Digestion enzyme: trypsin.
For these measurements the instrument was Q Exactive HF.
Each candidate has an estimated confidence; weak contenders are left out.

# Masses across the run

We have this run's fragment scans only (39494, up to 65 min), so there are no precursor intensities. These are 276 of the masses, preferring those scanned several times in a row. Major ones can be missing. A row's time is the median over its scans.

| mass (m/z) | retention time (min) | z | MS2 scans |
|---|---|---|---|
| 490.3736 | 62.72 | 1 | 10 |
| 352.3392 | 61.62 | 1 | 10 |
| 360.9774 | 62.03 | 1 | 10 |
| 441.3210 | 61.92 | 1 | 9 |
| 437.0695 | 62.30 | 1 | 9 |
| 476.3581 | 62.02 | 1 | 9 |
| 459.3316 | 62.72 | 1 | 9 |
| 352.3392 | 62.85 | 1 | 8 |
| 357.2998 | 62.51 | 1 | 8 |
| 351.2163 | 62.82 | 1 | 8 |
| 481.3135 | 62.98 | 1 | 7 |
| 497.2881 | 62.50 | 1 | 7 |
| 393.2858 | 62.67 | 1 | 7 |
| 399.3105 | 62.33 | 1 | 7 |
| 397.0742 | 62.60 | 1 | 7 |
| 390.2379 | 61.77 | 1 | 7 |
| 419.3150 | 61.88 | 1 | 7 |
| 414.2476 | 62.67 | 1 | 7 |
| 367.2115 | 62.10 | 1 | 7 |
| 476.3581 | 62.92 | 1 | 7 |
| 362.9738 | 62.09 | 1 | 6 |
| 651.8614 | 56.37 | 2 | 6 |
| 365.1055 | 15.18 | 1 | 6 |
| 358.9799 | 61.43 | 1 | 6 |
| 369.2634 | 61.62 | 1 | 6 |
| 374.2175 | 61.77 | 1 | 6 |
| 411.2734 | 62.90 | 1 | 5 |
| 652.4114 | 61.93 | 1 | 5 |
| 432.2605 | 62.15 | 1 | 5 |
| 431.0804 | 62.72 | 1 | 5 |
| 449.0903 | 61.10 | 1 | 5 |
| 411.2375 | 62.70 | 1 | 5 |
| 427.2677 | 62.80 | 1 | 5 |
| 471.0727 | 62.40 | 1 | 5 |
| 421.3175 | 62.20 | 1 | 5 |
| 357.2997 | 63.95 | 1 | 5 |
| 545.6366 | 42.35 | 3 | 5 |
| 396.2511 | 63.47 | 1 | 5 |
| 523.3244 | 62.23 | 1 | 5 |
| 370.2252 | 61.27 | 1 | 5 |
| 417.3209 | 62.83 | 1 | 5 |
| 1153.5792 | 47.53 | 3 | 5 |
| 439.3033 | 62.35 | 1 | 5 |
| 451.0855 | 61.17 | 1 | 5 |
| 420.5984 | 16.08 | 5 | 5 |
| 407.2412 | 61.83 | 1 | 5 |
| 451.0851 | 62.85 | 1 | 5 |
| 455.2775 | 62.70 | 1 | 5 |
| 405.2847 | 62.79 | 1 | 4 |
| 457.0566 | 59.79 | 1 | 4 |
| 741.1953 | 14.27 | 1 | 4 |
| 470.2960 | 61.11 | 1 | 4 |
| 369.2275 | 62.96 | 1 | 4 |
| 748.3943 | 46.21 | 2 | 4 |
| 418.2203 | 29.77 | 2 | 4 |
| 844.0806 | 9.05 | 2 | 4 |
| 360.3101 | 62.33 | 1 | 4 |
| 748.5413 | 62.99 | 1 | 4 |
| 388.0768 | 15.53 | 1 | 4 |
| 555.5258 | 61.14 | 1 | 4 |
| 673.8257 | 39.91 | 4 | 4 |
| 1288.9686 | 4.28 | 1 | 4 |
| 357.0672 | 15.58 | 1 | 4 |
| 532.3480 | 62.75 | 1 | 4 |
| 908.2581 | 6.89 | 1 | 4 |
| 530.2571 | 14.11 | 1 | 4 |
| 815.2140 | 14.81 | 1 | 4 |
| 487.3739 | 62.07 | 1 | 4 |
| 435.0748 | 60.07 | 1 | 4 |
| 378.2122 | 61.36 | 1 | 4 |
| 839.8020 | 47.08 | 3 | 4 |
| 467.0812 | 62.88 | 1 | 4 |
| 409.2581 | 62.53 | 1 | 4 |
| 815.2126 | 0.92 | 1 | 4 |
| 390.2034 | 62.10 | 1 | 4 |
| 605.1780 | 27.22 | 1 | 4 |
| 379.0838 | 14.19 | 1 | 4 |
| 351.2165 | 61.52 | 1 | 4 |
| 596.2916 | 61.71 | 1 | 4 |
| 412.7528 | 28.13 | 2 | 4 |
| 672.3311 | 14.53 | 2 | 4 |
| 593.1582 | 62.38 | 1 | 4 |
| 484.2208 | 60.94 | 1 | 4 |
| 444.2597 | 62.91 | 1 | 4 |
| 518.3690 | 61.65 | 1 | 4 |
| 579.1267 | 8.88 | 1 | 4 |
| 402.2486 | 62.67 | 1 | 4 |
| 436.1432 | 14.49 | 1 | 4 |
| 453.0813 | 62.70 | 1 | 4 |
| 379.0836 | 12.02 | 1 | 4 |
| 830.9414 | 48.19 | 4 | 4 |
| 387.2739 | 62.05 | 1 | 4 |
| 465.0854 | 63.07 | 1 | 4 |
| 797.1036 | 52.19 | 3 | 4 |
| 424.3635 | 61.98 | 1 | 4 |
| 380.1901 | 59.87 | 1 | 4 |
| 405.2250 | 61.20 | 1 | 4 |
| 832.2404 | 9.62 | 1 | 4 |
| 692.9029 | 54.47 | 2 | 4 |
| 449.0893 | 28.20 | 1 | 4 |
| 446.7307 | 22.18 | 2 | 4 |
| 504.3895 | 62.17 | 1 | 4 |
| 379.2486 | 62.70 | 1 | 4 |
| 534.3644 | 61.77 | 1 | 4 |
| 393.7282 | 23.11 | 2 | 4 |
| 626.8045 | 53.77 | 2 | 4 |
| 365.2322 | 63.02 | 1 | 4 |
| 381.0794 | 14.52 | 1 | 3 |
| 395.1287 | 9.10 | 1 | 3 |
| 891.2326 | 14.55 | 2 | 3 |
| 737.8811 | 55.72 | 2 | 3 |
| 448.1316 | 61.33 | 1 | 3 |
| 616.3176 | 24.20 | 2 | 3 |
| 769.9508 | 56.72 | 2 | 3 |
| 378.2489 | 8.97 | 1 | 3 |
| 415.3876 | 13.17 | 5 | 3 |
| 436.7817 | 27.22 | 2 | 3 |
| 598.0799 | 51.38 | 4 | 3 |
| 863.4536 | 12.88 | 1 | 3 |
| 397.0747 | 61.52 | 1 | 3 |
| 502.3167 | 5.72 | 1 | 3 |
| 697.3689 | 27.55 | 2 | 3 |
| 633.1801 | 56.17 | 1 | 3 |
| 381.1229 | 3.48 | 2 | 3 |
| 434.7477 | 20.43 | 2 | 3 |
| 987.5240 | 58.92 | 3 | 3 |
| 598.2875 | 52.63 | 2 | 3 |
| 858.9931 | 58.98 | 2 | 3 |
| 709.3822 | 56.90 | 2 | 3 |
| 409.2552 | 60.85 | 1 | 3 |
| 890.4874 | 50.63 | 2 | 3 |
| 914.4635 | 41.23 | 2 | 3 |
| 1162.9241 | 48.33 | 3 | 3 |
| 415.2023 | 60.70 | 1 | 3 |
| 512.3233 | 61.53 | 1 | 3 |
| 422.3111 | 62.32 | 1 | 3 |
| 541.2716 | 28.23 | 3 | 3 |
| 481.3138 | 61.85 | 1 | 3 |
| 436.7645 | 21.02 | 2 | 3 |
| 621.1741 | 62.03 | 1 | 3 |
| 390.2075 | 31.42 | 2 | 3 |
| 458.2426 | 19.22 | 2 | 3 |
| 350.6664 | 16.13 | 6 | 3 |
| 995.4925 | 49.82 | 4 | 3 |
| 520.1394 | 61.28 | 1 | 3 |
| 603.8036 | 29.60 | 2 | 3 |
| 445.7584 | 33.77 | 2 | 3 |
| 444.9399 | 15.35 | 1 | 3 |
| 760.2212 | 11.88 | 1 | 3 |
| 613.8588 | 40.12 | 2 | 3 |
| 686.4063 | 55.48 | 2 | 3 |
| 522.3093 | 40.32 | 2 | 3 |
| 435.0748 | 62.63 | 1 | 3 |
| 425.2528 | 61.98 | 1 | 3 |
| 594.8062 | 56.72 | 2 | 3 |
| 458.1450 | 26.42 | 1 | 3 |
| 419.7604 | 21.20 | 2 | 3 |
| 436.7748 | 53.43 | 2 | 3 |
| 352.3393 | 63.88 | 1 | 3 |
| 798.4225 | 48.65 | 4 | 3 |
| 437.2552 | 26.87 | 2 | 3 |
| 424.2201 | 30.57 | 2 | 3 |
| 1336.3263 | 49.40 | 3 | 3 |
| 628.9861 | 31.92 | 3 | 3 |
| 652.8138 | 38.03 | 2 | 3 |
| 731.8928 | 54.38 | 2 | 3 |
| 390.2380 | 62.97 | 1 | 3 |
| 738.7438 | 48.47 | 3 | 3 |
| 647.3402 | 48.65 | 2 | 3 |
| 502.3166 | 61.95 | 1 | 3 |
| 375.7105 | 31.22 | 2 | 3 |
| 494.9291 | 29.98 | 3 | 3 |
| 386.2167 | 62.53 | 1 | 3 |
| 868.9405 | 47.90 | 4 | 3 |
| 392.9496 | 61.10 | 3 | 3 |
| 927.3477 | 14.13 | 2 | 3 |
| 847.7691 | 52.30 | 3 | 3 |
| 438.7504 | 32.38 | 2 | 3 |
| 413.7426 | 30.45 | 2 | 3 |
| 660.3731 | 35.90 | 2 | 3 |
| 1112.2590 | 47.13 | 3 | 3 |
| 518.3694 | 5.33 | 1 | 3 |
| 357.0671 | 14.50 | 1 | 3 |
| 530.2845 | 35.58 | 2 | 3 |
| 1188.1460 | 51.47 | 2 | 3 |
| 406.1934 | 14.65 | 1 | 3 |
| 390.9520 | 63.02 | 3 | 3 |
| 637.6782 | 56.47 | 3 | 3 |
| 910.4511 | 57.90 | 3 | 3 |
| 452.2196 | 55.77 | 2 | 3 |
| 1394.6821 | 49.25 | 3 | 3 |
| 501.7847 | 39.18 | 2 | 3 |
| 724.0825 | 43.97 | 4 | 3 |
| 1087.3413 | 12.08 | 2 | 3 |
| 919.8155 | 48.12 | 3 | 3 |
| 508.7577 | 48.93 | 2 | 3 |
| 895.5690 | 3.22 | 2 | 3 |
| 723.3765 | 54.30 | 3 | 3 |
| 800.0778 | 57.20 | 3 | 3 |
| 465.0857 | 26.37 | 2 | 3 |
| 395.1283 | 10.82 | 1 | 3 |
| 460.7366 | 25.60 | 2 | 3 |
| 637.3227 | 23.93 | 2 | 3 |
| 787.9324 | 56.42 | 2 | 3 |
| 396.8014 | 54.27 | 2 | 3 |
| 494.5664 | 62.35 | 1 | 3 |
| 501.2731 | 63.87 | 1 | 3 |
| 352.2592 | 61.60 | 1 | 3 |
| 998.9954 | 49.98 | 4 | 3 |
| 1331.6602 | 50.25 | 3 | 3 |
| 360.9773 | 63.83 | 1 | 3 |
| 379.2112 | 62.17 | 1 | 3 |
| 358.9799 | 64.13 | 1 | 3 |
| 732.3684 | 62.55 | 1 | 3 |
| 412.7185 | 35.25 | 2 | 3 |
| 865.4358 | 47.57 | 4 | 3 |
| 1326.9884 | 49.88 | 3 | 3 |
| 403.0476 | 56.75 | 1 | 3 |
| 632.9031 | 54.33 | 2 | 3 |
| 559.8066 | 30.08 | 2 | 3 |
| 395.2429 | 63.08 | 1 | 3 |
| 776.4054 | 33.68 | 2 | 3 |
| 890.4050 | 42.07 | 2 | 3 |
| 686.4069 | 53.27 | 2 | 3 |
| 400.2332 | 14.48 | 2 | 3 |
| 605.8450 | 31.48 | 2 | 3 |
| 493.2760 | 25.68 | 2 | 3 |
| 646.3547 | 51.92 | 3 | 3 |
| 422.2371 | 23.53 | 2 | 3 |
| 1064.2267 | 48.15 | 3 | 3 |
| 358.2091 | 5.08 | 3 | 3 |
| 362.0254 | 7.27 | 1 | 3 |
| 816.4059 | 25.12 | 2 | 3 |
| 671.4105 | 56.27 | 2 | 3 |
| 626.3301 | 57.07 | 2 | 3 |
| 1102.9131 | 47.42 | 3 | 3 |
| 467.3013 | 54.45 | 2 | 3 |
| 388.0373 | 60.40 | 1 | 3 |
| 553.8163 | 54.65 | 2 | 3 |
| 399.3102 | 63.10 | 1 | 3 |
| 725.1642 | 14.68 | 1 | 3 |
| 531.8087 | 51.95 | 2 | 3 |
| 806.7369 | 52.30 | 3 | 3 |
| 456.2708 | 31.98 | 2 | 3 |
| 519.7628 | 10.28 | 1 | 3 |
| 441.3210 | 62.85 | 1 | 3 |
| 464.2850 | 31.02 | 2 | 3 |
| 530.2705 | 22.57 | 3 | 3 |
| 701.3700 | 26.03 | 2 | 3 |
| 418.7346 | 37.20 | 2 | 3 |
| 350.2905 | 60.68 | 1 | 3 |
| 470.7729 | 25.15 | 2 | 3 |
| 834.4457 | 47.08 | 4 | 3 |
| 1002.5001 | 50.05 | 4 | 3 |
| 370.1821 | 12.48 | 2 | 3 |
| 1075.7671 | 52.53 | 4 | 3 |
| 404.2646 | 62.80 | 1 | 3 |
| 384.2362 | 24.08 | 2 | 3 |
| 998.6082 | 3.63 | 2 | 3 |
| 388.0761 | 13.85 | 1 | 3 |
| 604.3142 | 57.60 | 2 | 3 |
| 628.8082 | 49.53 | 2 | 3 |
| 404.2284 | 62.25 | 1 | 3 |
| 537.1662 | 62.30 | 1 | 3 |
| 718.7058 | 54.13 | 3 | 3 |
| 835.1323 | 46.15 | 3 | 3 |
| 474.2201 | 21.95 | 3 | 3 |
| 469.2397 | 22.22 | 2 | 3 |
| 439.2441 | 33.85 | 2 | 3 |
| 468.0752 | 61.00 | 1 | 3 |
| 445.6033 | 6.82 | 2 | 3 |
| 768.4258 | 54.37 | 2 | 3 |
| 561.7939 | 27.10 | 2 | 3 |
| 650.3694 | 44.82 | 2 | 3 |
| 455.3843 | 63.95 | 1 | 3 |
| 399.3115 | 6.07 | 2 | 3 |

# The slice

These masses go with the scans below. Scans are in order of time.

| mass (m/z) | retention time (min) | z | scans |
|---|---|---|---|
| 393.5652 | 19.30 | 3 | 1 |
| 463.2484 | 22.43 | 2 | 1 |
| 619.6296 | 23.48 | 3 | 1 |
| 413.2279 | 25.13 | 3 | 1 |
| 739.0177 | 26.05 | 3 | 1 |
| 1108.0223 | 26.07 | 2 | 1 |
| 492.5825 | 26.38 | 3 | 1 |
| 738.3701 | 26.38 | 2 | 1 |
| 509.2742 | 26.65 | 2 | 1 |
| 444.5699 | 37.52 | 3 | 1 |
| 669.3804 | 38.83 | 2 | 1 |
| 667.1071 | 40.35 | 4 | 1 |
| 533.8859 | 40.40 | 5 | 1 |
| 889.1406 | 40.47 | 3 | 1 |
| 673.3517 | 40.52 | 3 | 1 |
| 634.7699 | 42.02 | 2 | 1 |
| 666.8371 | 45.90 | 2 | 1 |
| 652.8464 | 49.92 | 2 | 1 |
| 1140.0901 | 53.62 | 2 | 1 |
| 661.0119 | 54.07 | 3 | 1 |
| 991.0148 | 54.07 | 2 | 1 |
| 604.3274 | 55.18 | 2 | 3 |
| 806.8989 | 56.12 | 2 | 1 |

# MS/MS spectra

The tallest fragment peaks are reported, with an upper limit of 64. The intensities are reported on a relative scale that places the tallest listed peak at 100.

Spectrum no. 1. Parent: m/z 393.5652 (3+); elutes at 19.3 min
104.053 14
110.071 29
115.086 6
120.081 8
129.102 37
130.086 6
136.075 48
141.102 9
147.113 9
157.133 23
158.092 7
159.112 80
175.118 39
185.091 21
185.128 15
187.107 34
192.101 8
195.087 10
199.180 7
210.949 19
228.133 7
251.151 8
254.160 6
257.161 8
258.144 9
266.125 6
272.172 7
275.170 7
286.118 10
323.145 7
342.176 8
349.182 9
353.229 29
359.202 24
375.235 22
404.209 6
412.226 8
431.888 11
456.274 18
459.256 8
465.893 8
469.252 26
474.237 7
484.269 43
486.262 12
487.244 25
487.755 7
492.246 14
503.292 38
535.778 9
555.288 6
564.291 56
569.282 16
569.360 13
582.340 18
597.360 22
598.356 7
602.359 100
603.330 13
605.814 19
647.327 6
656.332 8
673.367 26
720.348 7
Top candidate: RPVMIIGHQK
Conf.: 99%
Peak assignments: {"104.053": "imm(M)", "110.071": "imm(H)", "129.102": "y1-H2O", "130.086": "y1-NH3", "147.113": "y1", "254.160": "b2", "257.161": "y2-H2O", "258.144": "y2-NH3", "275.170": "y2", "323.145": "internal-GHQ", "353.229": "b3", "375.235": "b7-H2O(2+)", "412.226": "y3", "456.274": "a4", "469.252": "y4", "484.269": "b4", "569.360": "a5", "582.340": "y5", "597.360": "b5"}

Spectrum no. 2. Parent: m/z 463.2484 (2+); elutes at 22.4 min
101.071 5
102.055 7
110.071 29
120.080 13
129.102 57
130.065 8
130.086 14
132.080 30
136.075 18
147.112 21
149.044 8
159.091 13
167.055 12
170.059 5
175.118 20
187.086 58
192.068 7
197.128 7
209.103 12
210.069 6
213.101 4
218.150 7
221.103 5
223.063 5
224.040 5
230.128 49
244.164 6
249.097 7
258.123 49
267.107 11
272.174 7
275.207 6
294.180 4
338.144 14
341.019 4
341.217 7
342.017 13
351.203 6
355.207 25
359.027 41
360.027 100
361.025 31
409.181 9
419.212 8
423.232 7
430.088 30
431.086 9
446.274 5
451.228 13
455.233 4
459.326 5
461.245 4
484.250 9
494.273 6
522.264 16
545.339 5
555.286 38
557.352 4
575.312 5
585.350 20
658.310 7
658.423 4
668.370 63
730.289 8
Top candidate: AWLAEHAK
Conf.: 99%
Peak assignments: {"102.055": "imm(E)", "110.071": "imm(H)", "129.102": "y1-H2O", "130.086": "y1-NH3", "147.112": "y1", "159.091": "imm(W)", "218.150": "y2", "230.128": "a2", "258.123": "b2", "338.144": "internal-AEH", "355.207": "y3", "409.181": "internal-AEHA", "419.212": "y7-NH3(2+)", "451.228": "internal-LAEH", "484.250": "y4", "555.286": "y5", "668.370": "y6"}

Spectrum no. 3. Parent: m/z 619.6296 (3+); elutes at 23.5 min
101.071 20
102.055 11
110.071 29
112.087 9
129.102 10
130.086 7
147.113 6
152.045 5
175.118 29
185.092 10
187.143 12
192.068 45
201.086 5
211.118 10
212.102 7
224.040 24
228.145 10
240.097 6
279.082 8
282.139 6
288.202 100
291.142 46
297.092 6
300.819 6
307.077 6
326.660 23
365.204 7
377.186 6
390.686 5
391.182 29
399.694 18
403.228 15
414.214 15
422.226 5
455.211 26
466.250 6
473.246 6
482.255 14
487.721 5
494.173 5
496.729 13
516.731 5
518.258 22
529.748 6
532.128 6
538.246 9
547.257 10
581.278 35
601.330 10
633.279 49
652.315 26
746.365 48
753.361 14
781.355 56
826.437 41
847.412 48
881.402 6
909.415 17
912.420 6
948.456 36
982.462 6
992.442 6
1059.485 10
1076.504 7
Top candidate: ARHTDAEQTTLDDDLR
Conf.: 99%
Peak assignments: {"101.071": "imm(Q)", "102.055": "imm(E)", "110.071": "imm(H)", "112.087": "imm(R-NH3)", "175.118": "y1", "201.086": "internal-AE", "211.118": "b2-NH3", "228.145": "b2", "282.139": "b5-H2O(2+)", "288.202": "y2", "291.142": "b5(2+)", "326.660": "b6(2+)", "365.204": "b3", "391.182": "b7(2+)", "403.228": "y3", "455.211": "b8(2+)", "466.250": "b4", "496.729": "b9-H2O(2+)", "518.258": "y4", "547.257": "b10-H2O(2+)", "581.278": "b5", "633.279": "y5", "652.315": "b6", "746.365": "y6", "753.361": "a7", "781.355": "b7", "847.412": "y7", "909.415": "b8", "948.456": "y8", "992.442": "b9-H2O", "1059.485": "y9-NH3"}

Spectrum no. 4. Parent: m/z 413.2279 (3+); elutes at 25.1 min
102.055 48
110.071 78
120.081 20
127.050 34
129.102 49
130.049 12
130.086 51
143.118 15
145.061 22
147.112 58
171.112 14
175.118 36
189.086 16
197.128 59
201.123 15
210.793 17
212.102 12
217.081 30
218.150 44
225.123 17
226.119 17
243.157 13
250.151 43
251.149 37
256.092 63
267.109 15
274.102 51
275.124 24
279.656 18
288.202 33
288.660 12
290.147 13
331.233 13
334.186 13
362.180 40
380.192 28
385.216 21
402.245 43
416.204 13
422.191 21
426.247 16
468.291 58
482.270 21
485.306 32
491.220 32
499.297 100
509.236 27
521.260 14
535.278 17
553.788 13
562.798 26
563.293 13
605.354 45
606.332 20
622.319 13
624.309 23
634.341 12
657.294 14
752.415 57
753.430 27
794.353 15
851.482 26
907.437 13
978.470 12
Top candidate: IGSEVFHHLAK
Conf.: 99%
Peak assignments: {"102.055": "imm(E)", "110.071": "imm(H)", "120.081": "imm(F)", "129.102": "y1-H2O", "130.086": "y1-NH3", "143.118": "a2", "147.112": "y1", "171.112": "b2", "201.123": "y2-NH3", "218.150": "y2", "256.092": "internal-GSE-H2O", "274.102": "internal-GSE", "331.233": "y3", "422.191": "internal-FHH", "426.247": "y7(2+)", "468.291": "y4", "521.260": "internal-VFHH", "535.278": "internal-FHHL", "553.788": "y10-H2O(2+)", "562.798": "y10(2+)", "605.354": "y5", "752.415": "y6", "851.482": "y7", "907.437": "b8"}
Probable second peptide in the scan: EIHEINPNLR (3+, m/z 412.22): y1 175.118, y2 288.202, b3 380.192, y3 402.245, y4 499.297, b4 509.236, b5 622.319

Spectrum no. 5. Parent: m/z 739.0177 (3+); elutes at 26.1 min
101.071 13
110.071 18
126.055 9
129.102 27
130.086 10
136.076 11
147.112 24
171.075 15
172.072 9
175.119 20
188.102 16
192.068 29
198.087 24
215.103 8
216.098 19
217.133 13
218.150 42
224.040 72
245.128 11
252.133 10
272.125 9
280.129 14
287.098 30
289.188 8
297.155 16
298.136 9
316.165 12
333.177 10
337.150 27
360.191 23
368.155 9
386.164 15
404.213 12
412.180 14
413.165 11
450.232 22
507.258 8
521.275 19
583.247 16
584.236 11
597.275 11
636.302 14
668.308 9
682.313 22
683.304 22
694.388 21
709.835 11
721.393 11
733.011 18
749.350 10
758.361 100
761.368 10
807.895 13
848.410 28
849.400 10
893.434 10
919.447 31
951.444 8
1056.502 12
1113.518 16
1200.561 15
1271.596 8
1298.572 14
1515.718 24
Top candidate: QSVDGNVPFASGHASTQQADAK
Conf.: 99%
Peak assignments: {"101.071": "a1", "110.071": "imm(H)", "129.102": "y1-H2O", "130.086": "y1-NH3", "147.112": "y1", "172.072": "internal-GN", "188.102": "a2", "198.087": "b2-H2O", "215.103": "internal-VD", "216.098": "b2", "217.133": "internal-PF-CO", "218.150": "y2", "245.128": "internal-PF", "272.125": "internal-VDG", "287.098": "internal-DGN", "297.155": "b3-H2O", "298.136": "b3-NH3", "316.165": "internal-PFA", "333.177": "y3", "386.164": "internal-VDGN", "404.213": "y4", "412.180": "b4-H2O", "413.165": "b4-NH3", "583.247": "b6-H2O", "584.236": "b6-NH3", "597.275": "internal-PFASGH", "636.302": "y13(2+)", "682.313": "b7-H2O", "683.304": "b7-NH3", "709.835": "y14(2+)", "733.011": "precursor-H2O(3+)", "749.350": "y15-H2O(2+)", "758.361": "y15(2+)", "807.895": "y16(2+)", "848.410": "y8", "893.434": "y18(2+)", "919.447": "y9", "1056.502": "y10", "1113.518": "y11", "1200.561": "y12", "1271.596": "y13", "1515.718": "y15"}

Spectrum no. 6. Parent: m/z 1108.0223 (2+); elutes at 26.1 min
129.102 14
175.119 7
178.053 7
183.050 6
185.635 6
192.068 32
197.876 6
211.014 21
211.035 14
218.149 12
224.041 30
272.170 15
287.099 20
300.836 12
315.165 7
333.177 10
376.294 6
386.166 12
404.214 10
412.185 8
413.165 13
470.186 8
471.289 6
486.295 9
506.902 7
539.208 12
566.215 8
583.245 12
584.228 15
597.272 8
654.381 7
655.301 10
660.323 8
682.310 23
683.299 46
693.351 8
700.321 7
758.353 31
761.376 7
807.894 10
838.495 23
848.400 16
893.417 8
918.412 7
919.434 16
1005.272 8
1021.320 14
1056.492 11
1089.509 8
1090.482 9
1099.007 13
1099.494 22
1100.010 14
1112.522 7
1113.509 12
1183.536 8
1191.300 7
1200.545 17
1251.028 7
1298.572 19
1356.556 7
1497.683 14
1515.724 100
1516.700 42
Same neutral mass as scan 5, at another charge and at about the same time. Recurring here: scan 5's y9, y10, y11, y12, y15, y15(2+), y16(2+) and y18(2+).
Top candidate: QSVDGNVPFASGHASTQQADAK
Conf.: 99%
Peak assignments: {"129.102": "y1-H2O", "218.149": "y2", "315.165": "b3", "333.177": "y3", "386.166": "internal-VDGN", "404.214": "y4", "412.185": "b4-H2O", "413.165": "b4-NH3", "470.186": "b5-NH3", "583.245": "b6-H2O", "584.228": "b6-NH3", "597.272": "internal-PFASGH", "660.323": "y6", "682.310": "b7-H2O", "683.299": "b7-NH3", "700.321": "b7", "758.353": "y15(2+)", "761.376": "y7", "807.894": "y16(2+)", "848.400": "y8", "893.417": "y18(2+)", "919.434": "y9", "1056.492": "y10", "1099.007": "precursor-H2O(2+)", "1099.494": "precursor-NH3(2+)", "1113.509": "y11", "1183.536": "y12-NH3", "1200.545": "y12", "1497.683": "y15-H2O", "1515.724": "y15"}

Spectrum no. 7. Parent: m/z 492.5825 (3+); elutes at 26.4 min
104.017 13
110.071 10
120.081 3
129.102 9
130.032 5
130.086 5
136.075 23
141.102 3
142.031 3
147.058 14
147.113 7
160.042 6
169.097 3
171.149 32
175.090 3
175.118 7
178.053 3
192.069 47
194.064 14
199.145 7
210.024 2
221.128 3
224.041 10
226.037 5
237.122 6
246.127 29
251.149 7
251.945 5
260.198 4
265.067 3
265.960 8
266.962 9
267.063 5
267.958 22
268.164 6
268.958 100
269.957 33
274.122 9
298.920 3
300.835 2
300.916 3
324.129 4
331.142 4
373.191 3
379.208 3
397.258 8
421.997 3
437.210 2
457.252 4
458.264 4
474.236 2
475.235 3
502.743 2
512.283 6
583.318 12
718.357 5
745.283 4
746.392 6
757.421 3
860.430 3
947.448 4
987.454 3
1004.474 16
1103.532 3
Top candidate: VVC[+71.0371]VGSNYADHIK
Conf.: 90%
Peak assignments: {"110.071": "imm(H)", "129.102": "y1-H2O", "130.086": "y1-NH3", "136.075": "imm(Y)", "147.113": "y1", "171.149": "a2", "199.145": "b2", "260.198": "y2", "324.129": "internal-ADH", "331.142": "internal-C[+71.0371]VG", "373.191": "b3", "397.258": "y3", "474.236": "y8(2+)", "502.743": "y9(2+)", "512.283": "y4", "583.318": "y5", "746.392": "y6", "860.430": "y7", "947.448": "y8", "987.454": "y9-NH3", "1004.474": "y9", "1103.532": "y10"}

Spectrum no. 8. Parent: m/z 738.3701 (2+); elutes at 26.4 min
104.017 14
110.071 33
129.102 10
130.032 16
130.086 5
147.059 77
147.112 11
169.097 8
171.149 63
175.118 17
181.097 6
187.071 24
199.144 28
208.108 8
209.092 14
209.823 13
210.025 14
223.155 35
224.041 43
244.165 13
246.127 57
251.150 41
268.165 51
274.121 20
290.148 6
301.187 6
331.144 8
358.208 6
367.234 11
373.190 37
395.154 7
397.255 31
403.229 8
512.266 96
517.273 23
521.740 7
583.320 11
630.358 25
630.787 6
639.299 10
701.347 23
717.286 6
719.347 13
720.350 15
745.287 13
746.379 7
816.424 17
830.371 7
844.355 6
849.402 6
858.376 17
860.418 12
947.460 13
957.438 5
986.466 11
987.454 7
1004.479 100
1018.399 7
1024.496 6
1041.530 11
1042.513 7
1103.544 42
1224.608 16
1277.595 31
Same neutral mass as scan 7, in a different charge state and at about the same time. Recurring here: that scan's y1, y3, y5, y6, y7, y8, y9 and y10.
Top candidate: VVC[+71.0371]VGSNYADHIK
Conf.: 90%
Peak assignments: {"110.071": "imm(H)", "129.102": "y1-H2O", "130.086": "y1-NH3", "147.112": "y1", "171.149": "a2", "199.144": "b2", "331.144": "internal-C[+71.0371]VG", "373.190": "b3", "397.255": "y3", "583.320": "y5", "630.787": "y11-NH3(2+)", "639.299": "y11(2+)", "746.379": "y6", "860.418": "y7", "947.460": "y8", "986.466": "y9-H2O", "987.454": "y9-NH3", "1004.479": "y9", "1103.544": "y10", "1277.595": "y11"}

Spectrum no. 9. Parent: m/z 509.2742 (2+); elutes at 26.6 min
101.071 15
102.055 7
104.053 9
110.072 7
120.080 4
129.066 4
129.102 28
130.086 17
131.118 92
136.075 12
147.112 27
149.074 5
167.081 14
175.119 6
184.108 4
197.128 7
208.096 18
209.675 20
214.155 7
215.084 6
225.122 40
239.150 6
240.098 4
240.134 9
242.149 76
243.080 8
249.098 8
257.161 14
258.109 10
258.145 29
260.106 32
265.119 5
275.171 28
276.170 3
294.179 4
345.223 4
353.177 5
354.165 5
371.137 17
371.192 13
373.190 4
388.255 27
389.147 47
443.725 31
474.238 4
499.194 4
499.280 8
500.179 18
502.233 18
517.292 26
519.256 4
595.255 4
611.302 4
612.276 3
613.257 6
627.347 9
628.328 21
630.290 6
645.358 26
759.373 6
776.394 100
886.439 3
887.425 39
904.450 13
Top candidate: LQMQELQK
Conf.: 99%
Peak assignments: {"101.071": "imm(Q)", "102.055": "imm(E)", "104.053": "imm(M)", "129.102": "y1-H2O", "130.086": "y1-NH3", "147.112": "y1", "214.155": "a2", "225.122": "b2-NH3", "240.098": "internal-QE-H2O", "242.149": "b2", "257.161": "y2-H2O", "258.109": "internal-QE", "258.145": "y2-NH3", "260.106": "internal-QM", "275.171": "y2", "371.137": "internal-MQE-H2O", "371.192": "internal-QEL", "373.190": "b3", "388.255": "y3", "389.147": "internal-MQE", "443.725": "y7-H2O(2+)", "502.233": "internal-MQEL", "517.292": "y4", "612.276": "b5-H2O", "613.257": "b5-NH3", "627.347": "y5-H2O", "628.328": "y5-NH3", "630.290": "b5", "645.358": "y5", "759.373": "y6-NH3", "776.394": "y6", "886.439": "y7-H2O", "887.425": "y7-NH3", "904.450": "y7"}

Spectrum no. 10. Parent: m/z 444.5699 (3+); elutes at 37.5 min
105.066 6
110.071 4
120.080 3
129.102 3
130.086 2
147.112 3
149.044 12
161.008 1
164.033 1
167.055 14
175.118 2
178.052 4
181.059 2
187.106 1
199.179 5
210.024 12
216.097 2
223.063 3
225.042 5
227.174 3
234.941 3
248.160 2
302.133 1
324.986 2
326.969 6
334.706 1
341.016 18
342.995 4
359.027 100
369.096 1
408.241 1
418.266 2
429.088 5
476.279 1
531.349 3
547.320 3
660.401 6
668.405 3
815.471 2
Top candidate: SQSDVFHLGLTK
Conf.: 90%
Peak assignments: {"110.071": "imm(H)", "120.080": "imm(F)", "129.102": "y1-H2O", "130.086": "y1-NH3", "147.112": "y1", "216.097": "b2", "248.160": "y2", "334.706": "y6(2+)", "408.241": "y7(2+)", "418.266": "y4", "531.349": "y5", "668.405": "y6", "815.471": "y7"}

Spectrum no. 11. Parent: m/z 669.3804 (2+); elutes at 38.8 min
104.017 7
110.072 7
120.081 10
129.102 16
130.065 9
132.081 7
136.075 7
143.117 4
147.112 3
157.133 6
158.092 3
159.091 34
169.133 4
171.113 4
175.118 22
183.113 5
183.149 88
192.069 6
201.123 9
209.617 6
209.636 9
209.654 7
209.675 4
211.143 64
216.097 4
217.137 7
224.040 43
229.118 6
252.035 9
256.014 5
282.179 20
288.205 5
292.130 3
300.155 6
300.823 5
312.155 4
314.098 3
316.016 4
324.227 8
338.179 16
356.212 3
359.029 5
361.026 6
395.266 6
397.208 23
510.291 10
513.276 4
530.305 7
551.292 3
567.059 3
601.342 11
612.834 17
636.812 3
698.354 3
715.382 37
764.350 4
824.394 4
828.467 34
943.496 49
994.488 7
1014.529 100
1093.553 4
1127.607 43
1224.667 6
Top candidate: LPIADINAQNLR
Conf.: 99%
Peak assignments: {"158.092": "y1-NH3", "175.118": "y1", "183.149": "a2", "201.123": "internal-DI-CO", "211.143": "b2", "229.118": "internal-DI", "282.179": "internal-PIA", "288.205": "y2", "300.155": "internal-IAD", "324.227": "b3", "395.266": "b4", "397.208": "internal-PIAD", "510.291": "b5", "513.276": "y4-NH3", "530.305": "y4", "601.342": "y5", "612.834": "y11(2+)", "698.354": "y6-NH3", "715.382": "y6", "828.467": "y7", "943.496": "y8", "1014.529": "y9", "1127.607": "y10", "1224.667": "y11"}

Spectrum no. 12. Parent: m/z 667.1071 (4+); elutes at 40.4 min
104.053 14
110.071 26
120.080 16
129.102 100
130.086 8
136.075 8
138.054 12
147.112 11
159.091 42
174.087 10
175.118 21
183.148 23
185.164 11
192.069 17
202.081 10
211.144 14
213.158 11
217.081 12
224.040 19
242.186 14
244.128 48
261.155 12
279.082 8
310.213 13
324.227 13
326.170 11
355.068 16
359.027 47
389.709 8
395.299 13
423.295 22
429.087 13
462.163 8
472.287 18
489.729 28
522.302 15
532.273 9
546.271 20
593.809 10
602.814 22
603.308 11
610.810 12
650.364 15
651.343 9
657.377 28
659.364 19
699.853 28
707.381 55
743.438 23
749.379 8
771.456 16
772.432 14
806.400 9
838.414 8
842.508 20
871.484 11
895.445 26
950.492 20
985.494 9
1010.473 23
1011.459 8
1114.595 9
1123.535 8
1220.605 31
Top candidate: KFHQQHGDIILKPLDGMGGASIFR
Conf.: 99%
Peak assignments: {"104.053": "imm(M)", "110.071": "imm(H)", "120.080": "imm(F)", "175.118": "y1", "326.170": "b5-H2O(2+)", "489.729": "b8(2+)", "522.302": "y4", "546.271": "b9(2+)", "593.809": "b10-H2O(2+)", "602.814": "b10(2+)", "610.810": "y12(2+)", "650.364": "y6", "651.343": "b5-H2O", "659.364": "b11(2+)", "707.381": "y7", "806.400": "b6", "838.414": "y8", "895.445": "y9", "1010.473": "y10", "1220.605": "y12"}

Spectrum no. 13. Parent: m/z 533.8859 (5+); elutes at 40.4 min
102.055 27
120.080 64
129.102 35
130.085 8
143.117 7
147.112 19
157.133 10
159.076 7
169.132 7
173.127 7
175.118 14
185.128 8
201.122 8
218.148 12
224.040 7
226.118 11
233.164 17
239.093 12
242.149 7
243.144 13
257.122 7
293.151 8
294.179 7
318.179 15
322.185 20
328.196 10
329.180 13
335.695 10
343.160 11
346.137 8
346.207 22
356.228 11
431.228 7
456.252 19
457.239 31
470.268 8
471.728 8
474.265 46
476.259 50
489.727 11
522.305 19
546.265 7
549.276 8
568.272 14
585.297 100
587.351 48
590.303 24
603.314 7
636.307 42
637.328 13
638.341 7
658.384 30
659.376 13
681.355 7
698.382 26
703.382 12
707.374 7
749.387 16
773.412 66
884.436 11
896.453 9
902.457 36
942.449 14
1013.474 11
Same neutral mass as scan 12, in a different charge state and at about the same time. Recurring here: scan 12's b8(2+), b9(2+), y1, y4 and y7.
Top candidate: KFHQQHGDIILKPLDGMGGASIFR
Conf.: 90%
Peak assignments: {"120.080": "imm(F)", "175.118": "y1", "322.185": "y2", "489.727": "b8(2+)", "522.305": "y4", "546.265": "b9(2+)", "707.374": "y7"}

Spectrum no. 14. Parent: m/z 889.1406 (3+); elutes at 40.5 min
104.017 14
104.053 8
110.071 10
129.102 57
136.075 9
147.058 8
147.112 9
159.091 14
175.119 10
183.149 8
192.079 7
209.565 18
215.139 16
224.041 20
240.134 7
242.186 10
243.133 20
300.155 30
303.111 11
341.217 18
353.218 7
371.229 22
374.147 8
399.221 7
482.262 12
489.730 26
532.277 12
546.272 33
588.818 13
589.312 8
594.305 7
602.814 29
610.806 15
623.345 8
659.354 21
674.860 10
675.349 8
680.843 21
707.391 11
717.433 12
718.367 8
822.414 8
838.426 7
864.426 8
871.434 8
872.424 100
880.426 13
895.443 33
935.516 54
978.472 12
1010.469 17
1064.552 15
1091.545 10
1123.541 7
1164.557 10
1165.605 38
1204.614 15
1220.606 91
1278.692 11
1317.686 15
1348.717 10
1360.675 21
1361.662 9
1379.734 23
Same neutral mass as scan 12, in a different charge state and at about the same time. Shared peaks include scan 12's b11(2+), y1, y7, y8, y9, y10, y12 and y12(2+).
Top candidate: KFHQQHGDIILKPLDGMGGASIFR
Conf.: 90%
Peak assignments: {"104.053": "imm(M)", "110.071": "imm(H)", "175.119": "y1", "303.111": "internal-GMGG", "399.221": "internal-GDII", "489.730": "b8(2+)", "546.272": "b9(2+)", "594.305": "b10-NH3(2+)", "602.814": "b10(2+)", "610.806": "y12(2+)", "659.354": "b11(2+)", "674.860": "y13(2+)", "707.391": "y7", "838.426": "y8", "895.443": "y9", "978.472": "b8", "1010.469": "y10", "1091.545": "b9", "1123.541": "y11", "1204.614": "b10", "1220.606": "y12", "1317.686": "b11", "1348.717": "y13"}

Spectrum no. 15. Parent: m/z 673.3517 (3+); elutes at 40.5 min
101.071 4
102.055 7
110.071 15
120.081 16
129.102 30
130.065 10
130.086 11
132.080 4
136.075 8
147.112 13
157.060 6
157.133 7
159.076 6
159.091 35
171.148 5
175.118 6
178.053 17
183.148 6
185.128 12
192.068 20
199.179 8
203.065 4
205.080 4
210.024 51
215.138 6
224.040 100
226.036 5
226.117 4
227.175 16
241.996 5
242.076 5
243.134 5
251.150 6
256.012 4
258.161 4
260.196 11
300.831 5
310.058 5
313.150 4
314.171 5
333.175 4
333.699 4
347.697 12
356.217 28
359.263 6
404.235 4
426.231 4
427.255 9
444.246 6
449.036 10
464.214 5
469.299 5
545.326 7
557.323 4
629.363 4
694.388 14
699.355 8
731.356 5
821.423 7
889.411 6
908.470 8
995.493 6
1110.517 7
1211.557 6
Top candidate: SDKIIHLTDSSFEADVLK
Conf.: 99%
Peak assignments: {"102.055": "imm(E)", "110.071": "imm(H)", "120.081": "imm(F)", "129.102": "y1-H2O", "130.086": "y1-NH3", "147.112": "y1", "203.065": "b2", "260.196": "y2", "313.150": "b3-H2O", "347.697": "b6(2+)", "359.263": "y3", "404.235": "b7(2+)", "426.231": "b4-H2O", "444.246": "b4", "545.326": "y5", "557.323": "b5", "694.388": "b6", "731.356": "y13(2+)", "821.423": "y7", "908.470": "y8", "995.493": "y9", "1110.517": "y10", "1211.557": "y11"}

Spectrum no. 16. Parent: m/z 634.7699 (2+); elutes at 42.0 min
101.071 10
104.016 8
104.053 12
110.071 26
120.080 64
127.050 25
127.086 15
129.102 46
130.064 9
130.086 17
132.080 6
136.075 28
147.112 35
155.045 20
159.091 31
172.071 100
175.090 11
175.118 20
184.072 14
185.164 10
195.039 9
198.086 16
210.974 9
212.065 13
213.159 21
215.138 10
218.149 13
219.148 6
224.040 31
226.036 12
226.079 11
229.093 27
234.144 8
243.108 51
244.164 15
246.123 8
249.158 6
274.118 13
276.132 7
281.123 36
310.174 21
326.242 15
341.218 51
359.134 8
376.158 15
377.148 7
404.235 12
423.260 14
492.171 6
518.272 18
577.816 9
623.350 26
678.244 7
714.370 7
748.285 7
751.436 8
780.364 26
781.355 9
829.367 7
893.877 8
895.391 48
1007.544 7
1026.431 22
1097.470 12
Top candidate: GNAMDFDNWAK
Conf.: 99%
Peak assignments: {"104.053": "imm(M)", "120.080": "imm(F)", "129.102": "y1-H2O", "130.086": "y1-NH3", "147.112": "y1", "155.045": "b2-NH3", "159.091": "imm(W)", "172.071": "b2", "218.149": "y2", "226.079": "b3-NH3", "243.108": "b3", "492.171": "internal-DFDN", "518.272": "y4", "780.364": "y6", "895.391": "y7", "1026.431": "y8", "1097.470": "y9"}

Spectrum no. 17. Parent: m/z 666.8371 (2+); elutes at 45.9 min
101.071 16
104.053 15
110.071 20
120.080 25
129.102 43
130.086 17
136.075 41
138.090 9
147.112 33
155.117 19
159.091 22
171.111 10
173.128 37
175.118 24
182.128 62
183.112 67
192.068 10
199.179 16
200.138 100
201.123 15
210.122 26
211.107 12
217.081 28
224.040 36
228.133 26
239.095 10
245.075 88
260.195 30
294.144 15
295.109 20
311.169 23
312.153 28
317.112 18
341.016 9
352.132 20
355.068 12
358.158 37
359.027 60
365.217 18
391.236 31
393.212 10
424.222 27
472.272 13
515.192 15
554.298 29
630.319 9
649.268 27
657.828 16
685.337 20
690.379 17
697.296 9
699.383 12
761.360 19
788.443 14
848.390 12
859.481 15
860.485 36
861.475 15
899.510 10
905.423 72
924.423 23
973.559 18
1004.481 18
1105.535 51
Top candidate: QVTVGYMYMLK
Conf.: 99%
Peak assignments: {"101.071": "a1", "104.053": "imm(M)", "129.102": "y1-H2O", "130.086": "y1-NH3", "136.075": "imm(Y)", "147.112": "y1", "173.128": "internal-VT-CO", "183.112": "internal-VT-H2O", "200.138": "a2", "201.123": "internal-VT", "210.122": "b2-H2O", "211.107": "b2-NH3", "228.133": "b2", "260.195": "y2", "295.109": "internal-YM", "311.169": "b3-H2O", "312.153": "b3-NH3", "352.132": "internal-GYM", "391.236": "y3", "515.192": "internal-GYMY", "554.298": "y4", "630.319": "b6-H2O", "657.828": "precursor-H2O(2+)", "685.337": "y5", "761.360": "b7-H2O", "905.423": "y7", "924.423": "b8-H2O", "1004.481": "y8", "1105.535": "y9"}

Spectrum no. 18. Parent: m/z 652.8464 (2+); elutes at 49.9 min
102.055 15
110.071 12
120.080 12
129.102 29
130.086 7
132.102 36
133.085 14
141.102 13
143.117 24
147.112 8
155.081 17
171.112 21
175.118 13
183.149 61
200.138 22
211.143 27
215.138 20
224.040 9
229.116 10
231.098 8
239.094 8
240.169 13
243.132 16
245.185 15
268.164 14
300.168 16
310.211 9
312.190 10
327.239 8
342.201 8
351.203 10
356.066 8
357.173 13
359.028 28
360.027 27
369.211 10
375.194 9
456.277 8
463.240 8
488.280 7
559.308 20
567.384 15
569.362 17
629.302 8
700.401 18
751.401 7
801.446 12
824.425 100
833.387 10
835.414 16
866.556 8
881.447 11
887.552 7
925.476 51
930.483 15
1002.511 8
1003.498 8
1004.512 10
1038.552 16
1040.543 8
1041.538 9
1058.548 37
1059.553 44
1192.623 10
Top candidate: unknown

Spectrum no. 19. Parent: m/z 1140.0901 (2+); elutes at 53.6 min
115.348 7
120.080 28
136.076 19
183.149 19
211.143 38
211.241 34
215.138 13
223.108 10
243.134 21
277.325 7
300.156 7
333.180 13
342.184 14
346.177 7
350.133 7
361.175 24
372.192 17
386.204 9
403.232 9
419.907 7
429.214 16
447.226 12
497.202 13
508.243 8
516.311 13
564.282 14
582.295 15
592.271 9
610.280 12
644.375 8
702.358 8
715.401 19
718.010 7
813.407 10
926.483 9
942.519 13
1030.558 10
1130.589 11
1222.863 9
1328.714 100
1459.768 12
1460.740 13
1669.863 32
Top candidate: ELFGYPLMPTTSGGLAQIQQK
Conf.: 99%
Peak assignments: {"120.080": "imm(F)", "136.076": "imm(Y)", "183.149": "internal-PL-CO", "211.143": "internal-PL", "215.138": "a2", "243.134": "b2", "300.156": "internal-PTT", "342.184": "internal-PLM", "372.192": "b3-H2O", "386.204": "y3-NH3", "403.232": "y3", "429.214": "b4-H2O", "447.226": "b4", "516.311": "y4", "582.295": "a5", "592.271": "b5-H2O", "610.280": "b5", "644.375": "y5", "715.401": "y6", "942.519": "y9", "1328.714": "y13", "1459.768": "y14", "1669.863": "y16"}

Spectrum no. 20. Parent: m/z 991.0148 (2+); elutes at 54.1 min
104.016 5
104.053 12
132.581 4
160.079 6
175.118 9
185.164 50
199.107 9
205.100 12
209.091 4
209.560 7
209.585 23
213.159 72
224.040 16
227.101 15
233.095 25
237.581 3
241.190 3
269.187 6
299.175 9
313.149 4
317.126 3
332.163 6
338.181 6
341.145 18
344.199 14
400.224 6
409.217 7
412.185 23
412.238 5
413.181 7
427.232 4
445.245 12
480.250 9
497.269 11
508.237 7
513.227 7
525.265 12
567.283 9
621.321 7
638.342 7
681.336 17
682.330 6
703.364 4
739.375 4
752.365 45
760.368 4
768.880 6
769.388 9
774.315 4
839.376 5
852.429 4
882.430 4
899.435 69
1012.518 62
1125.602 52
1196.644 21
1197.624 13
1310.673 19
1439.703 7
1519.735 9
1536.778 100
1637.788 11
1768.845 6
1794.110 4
Top candidate: LVMTPENALLFANSAAYR
Conf.: 99%
Peak assignments: {"104.053": "imm(M)", "175.118": "y1", "185.164": "a2", "199.107": "internal-TP", "205.100": "internal-MT-CO", "209.091": "internal-PE-H2O", "213.159": "b2", "227.101": "internal-PE", "233.095": "internal-MT", "332.163": "internal-VMT", "338.181": "y2", "341.145": "internal-PEN", "344.199": "b3", "409.217": "y3", "427.232": "b4-H2O", "445.245": "b4", "480.250": "y4", "525.265": "internal-PENAL", "567.283": "y5", "681.336": "y6", "752.365": "y7", "760.368": "y14-NH3(2+)", "768.880": "y14(2+)", "769.388": "y14(2+)+i", "839.376": "b8-NH3", "899.435": "y8", "1012.518": "y9", "1125.602": "y10", "1196.644": "y11", "1310.673": "y12", "1439.703": "y13", "1519.735": "y14-NH3", "1536.778": "y14", "1768.845": "y16"}

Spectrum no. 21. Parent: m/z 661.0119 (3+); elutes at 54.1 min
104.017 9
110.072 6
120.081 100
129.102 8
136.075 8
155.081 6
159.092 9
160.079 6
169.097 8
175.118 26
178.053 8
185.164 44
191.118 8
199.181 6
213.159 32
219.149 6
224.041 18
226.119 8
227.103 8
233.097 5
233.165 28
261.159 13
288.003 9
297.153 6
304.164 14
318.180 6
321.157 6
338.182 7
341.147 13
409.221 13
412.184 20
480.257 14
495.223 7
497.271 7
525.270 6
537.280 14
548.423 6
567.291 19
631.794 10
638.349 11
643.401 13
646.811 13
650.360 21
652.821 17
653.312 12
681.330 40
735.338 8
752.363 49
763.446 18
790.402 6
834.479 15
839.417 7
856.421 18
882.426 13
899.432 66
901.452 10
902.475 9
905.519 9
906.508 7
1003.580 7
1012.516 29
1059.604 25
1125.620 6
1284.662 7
Same neutral mass as scan 20, in a different charge state and at about the same time. Shared peaks include scan 20's y3, y4, y5, y6, y7, y8, y9 and y10.
Top candidate: LVMTPENALLFANSAAYR
Conf.: 99%
Peak assignments: {"120.081": "imm(F)", "136.075": "imm(Y)", "175.118": "y1", "185.164": "a2", "213.159": "b2", "227.103": "internal-PE", "233.097": "internal-MT", "233.165": "internal-LF-CO", "261.159": "internal-LF", "321.157": "y2-NH3", "338.182": "y2", "341.147": "internal-PEN", "409.221": "y3", "412.184": "internal-PENA", "480.257": "y4", "567.291": "y5", "638.349": "internal-PENALL", "681.330": "y6", "735.338": "y7-NH3", "752.363": "y7", "856.421": "b8", "899.432": "y8", "1012.516": "y9", "1125.620": "y10"}

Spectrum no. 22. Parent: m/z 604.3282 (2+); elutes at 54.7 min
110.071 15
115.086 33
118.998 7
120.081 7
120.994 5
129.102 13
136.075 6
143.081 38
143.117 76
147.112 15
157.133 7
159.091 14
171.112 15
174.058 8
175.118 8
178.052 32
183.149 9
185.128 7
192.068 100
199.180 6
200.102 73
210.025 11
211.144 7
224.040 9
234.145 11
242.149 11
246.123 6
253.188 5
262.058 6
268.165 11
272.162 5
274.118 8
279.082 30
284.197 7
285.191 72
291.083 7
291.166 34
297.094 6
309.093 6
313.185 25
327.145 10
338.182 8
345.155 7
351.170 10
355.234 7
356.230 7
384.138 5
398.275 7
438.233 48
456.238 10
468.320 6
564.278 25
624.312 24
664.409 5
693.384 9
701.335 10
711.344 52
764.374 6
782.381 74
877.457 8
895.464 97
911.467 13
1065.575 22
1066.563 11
Top candidate: AAGILASWFGSK
Conf.: 99%
Peak assignments: {"115.086": "a2", "120.081": "imm(F)", "129.102": "y1-H2O", "143.081": "b2", "143.117": "internal-GI-CO", "147.112": "y1", "157.133": "internal-LA-CO", "159.091": "imm(W)", "171.112": "internal-GI", "185.128": "internal-LA", "200.102": "b3", "234.145": "y2", "242.149": "internal-AGI", "246.123": "internal-SW-CO", "272.162": "internal-LAS", "274.118": "internal-SW", "284.197": "internal-GIL", "285.191": "a4", "291.166": "y3", "313.185": "b4", "327.145": "internal-ASW-H2O", "345.155": "internal-ASW", "355.234": "internal-AGIL", "438.233": "y4", "624.312": "y5", "711.344": "y6", "764.374": "y7-H2O", "782.381": "y7", "877.457": "y8-H2O", "895.464": "y8", "1065.575": "y10"}

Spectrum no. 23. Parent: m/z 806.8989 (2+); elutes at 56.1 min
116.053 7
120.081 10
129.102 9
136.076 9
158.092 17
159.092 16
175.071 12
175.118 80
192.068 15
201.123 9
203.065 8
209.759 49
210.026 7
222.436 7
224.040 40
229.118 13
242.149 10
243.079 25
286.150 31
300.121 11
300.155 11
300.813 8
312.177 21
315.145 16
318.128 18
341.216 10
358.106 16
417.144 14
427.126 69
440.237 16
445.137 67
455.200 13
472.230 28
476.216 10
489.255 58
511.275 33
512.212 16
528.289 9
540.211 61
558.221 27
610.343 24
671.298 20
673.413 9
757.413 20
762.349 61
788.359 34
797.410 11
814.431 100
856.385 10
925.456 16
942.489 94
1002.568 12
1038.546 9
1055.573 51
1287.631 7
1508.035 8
Top candidate: [Gln->pyro-Glu]-QMDSLLQGFVAQHR
Conf.: 99%
Peak assignments: {"120.081": "imm(F)", "158.092": "y1-NH3", "175.071": "internal-DS-CO", "175.118": "y1", "201.123": "internal-SL", "203.065": "internal-DS", "242.149": "internal-LQ", "243.079": "b2", "312.177": "y2", "358.106": "b3", "417.144": "a4", "427.126": "b4-H2O", "440.237": "y3", "445.137": "b4", "511.275": "y4", "528.289": "y9(2+)", "540.211": "b5-H2O", "558.221": "b5", "610.343": "y5", "757.413": "y6", "797.410": "y7-NH3", "814.431": "y7", "856.385": "b8", "925.456": "y8-NH3", "942.489": "y8", "1038.546": "y9-NH3", "1055.573": "y9"}

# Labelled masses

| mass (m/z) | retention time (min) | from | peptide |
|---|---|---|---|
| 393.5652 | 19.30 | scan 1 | RPVMIIGHQK |
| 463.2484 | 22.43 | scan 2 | AWLAEHAK |
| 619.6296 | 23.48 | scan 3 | ARHTDAEQTTLDDDLR |
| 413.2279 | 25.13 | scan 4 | IGSEVFHHLAK |
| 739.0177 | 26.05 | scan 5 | QSVDGNVPFASGHASTQQADAK |
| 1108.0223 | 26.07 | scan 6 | QSVDGNVPFASGHASTQQADAK |
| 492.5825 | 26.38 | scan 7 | VVC[+71.0371]VGSNYADHIK |
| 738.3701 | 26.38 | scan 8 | VVC[+71.0371]VGSNYADHIK |
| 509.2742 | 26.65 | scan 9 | LQMQELQK |
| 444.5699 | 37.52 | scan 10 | SQSDVFHLGLTK |
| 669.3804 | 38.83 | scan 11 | LPIADINAQNLR |
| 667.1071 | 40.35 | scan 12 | KFHQQHGDIILKPLDGMGGASIFR |
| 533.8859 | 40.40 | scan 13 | KFHQQHGDIILKPLDGMGGASIFR |
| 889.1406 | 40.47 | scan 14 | KFHQQHGDIILKPLDGMGGASIFR |
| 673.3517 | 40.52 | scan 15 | SDKIIHLTDSSFEADVLK |
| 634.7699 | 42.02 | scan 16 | GNAMDFDNWAK |
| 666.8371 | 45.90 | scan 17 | QVTVGYMYMLK |
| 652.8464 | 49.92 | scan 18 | unknown |
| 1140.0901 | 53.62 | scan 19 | ELFGYPLMPTTSGGLAQIQQK |
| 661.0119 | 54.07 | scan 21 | LVMTPENALLFANSAAYR |
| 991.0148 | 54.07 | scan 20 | LVMTPENALLFANSAAYR |
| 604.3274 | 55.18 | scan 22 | AAGILASWFGSK |
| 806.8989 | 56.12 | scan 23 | [Gln->pyro-Glu]-QMDSLLQGFVAQHR |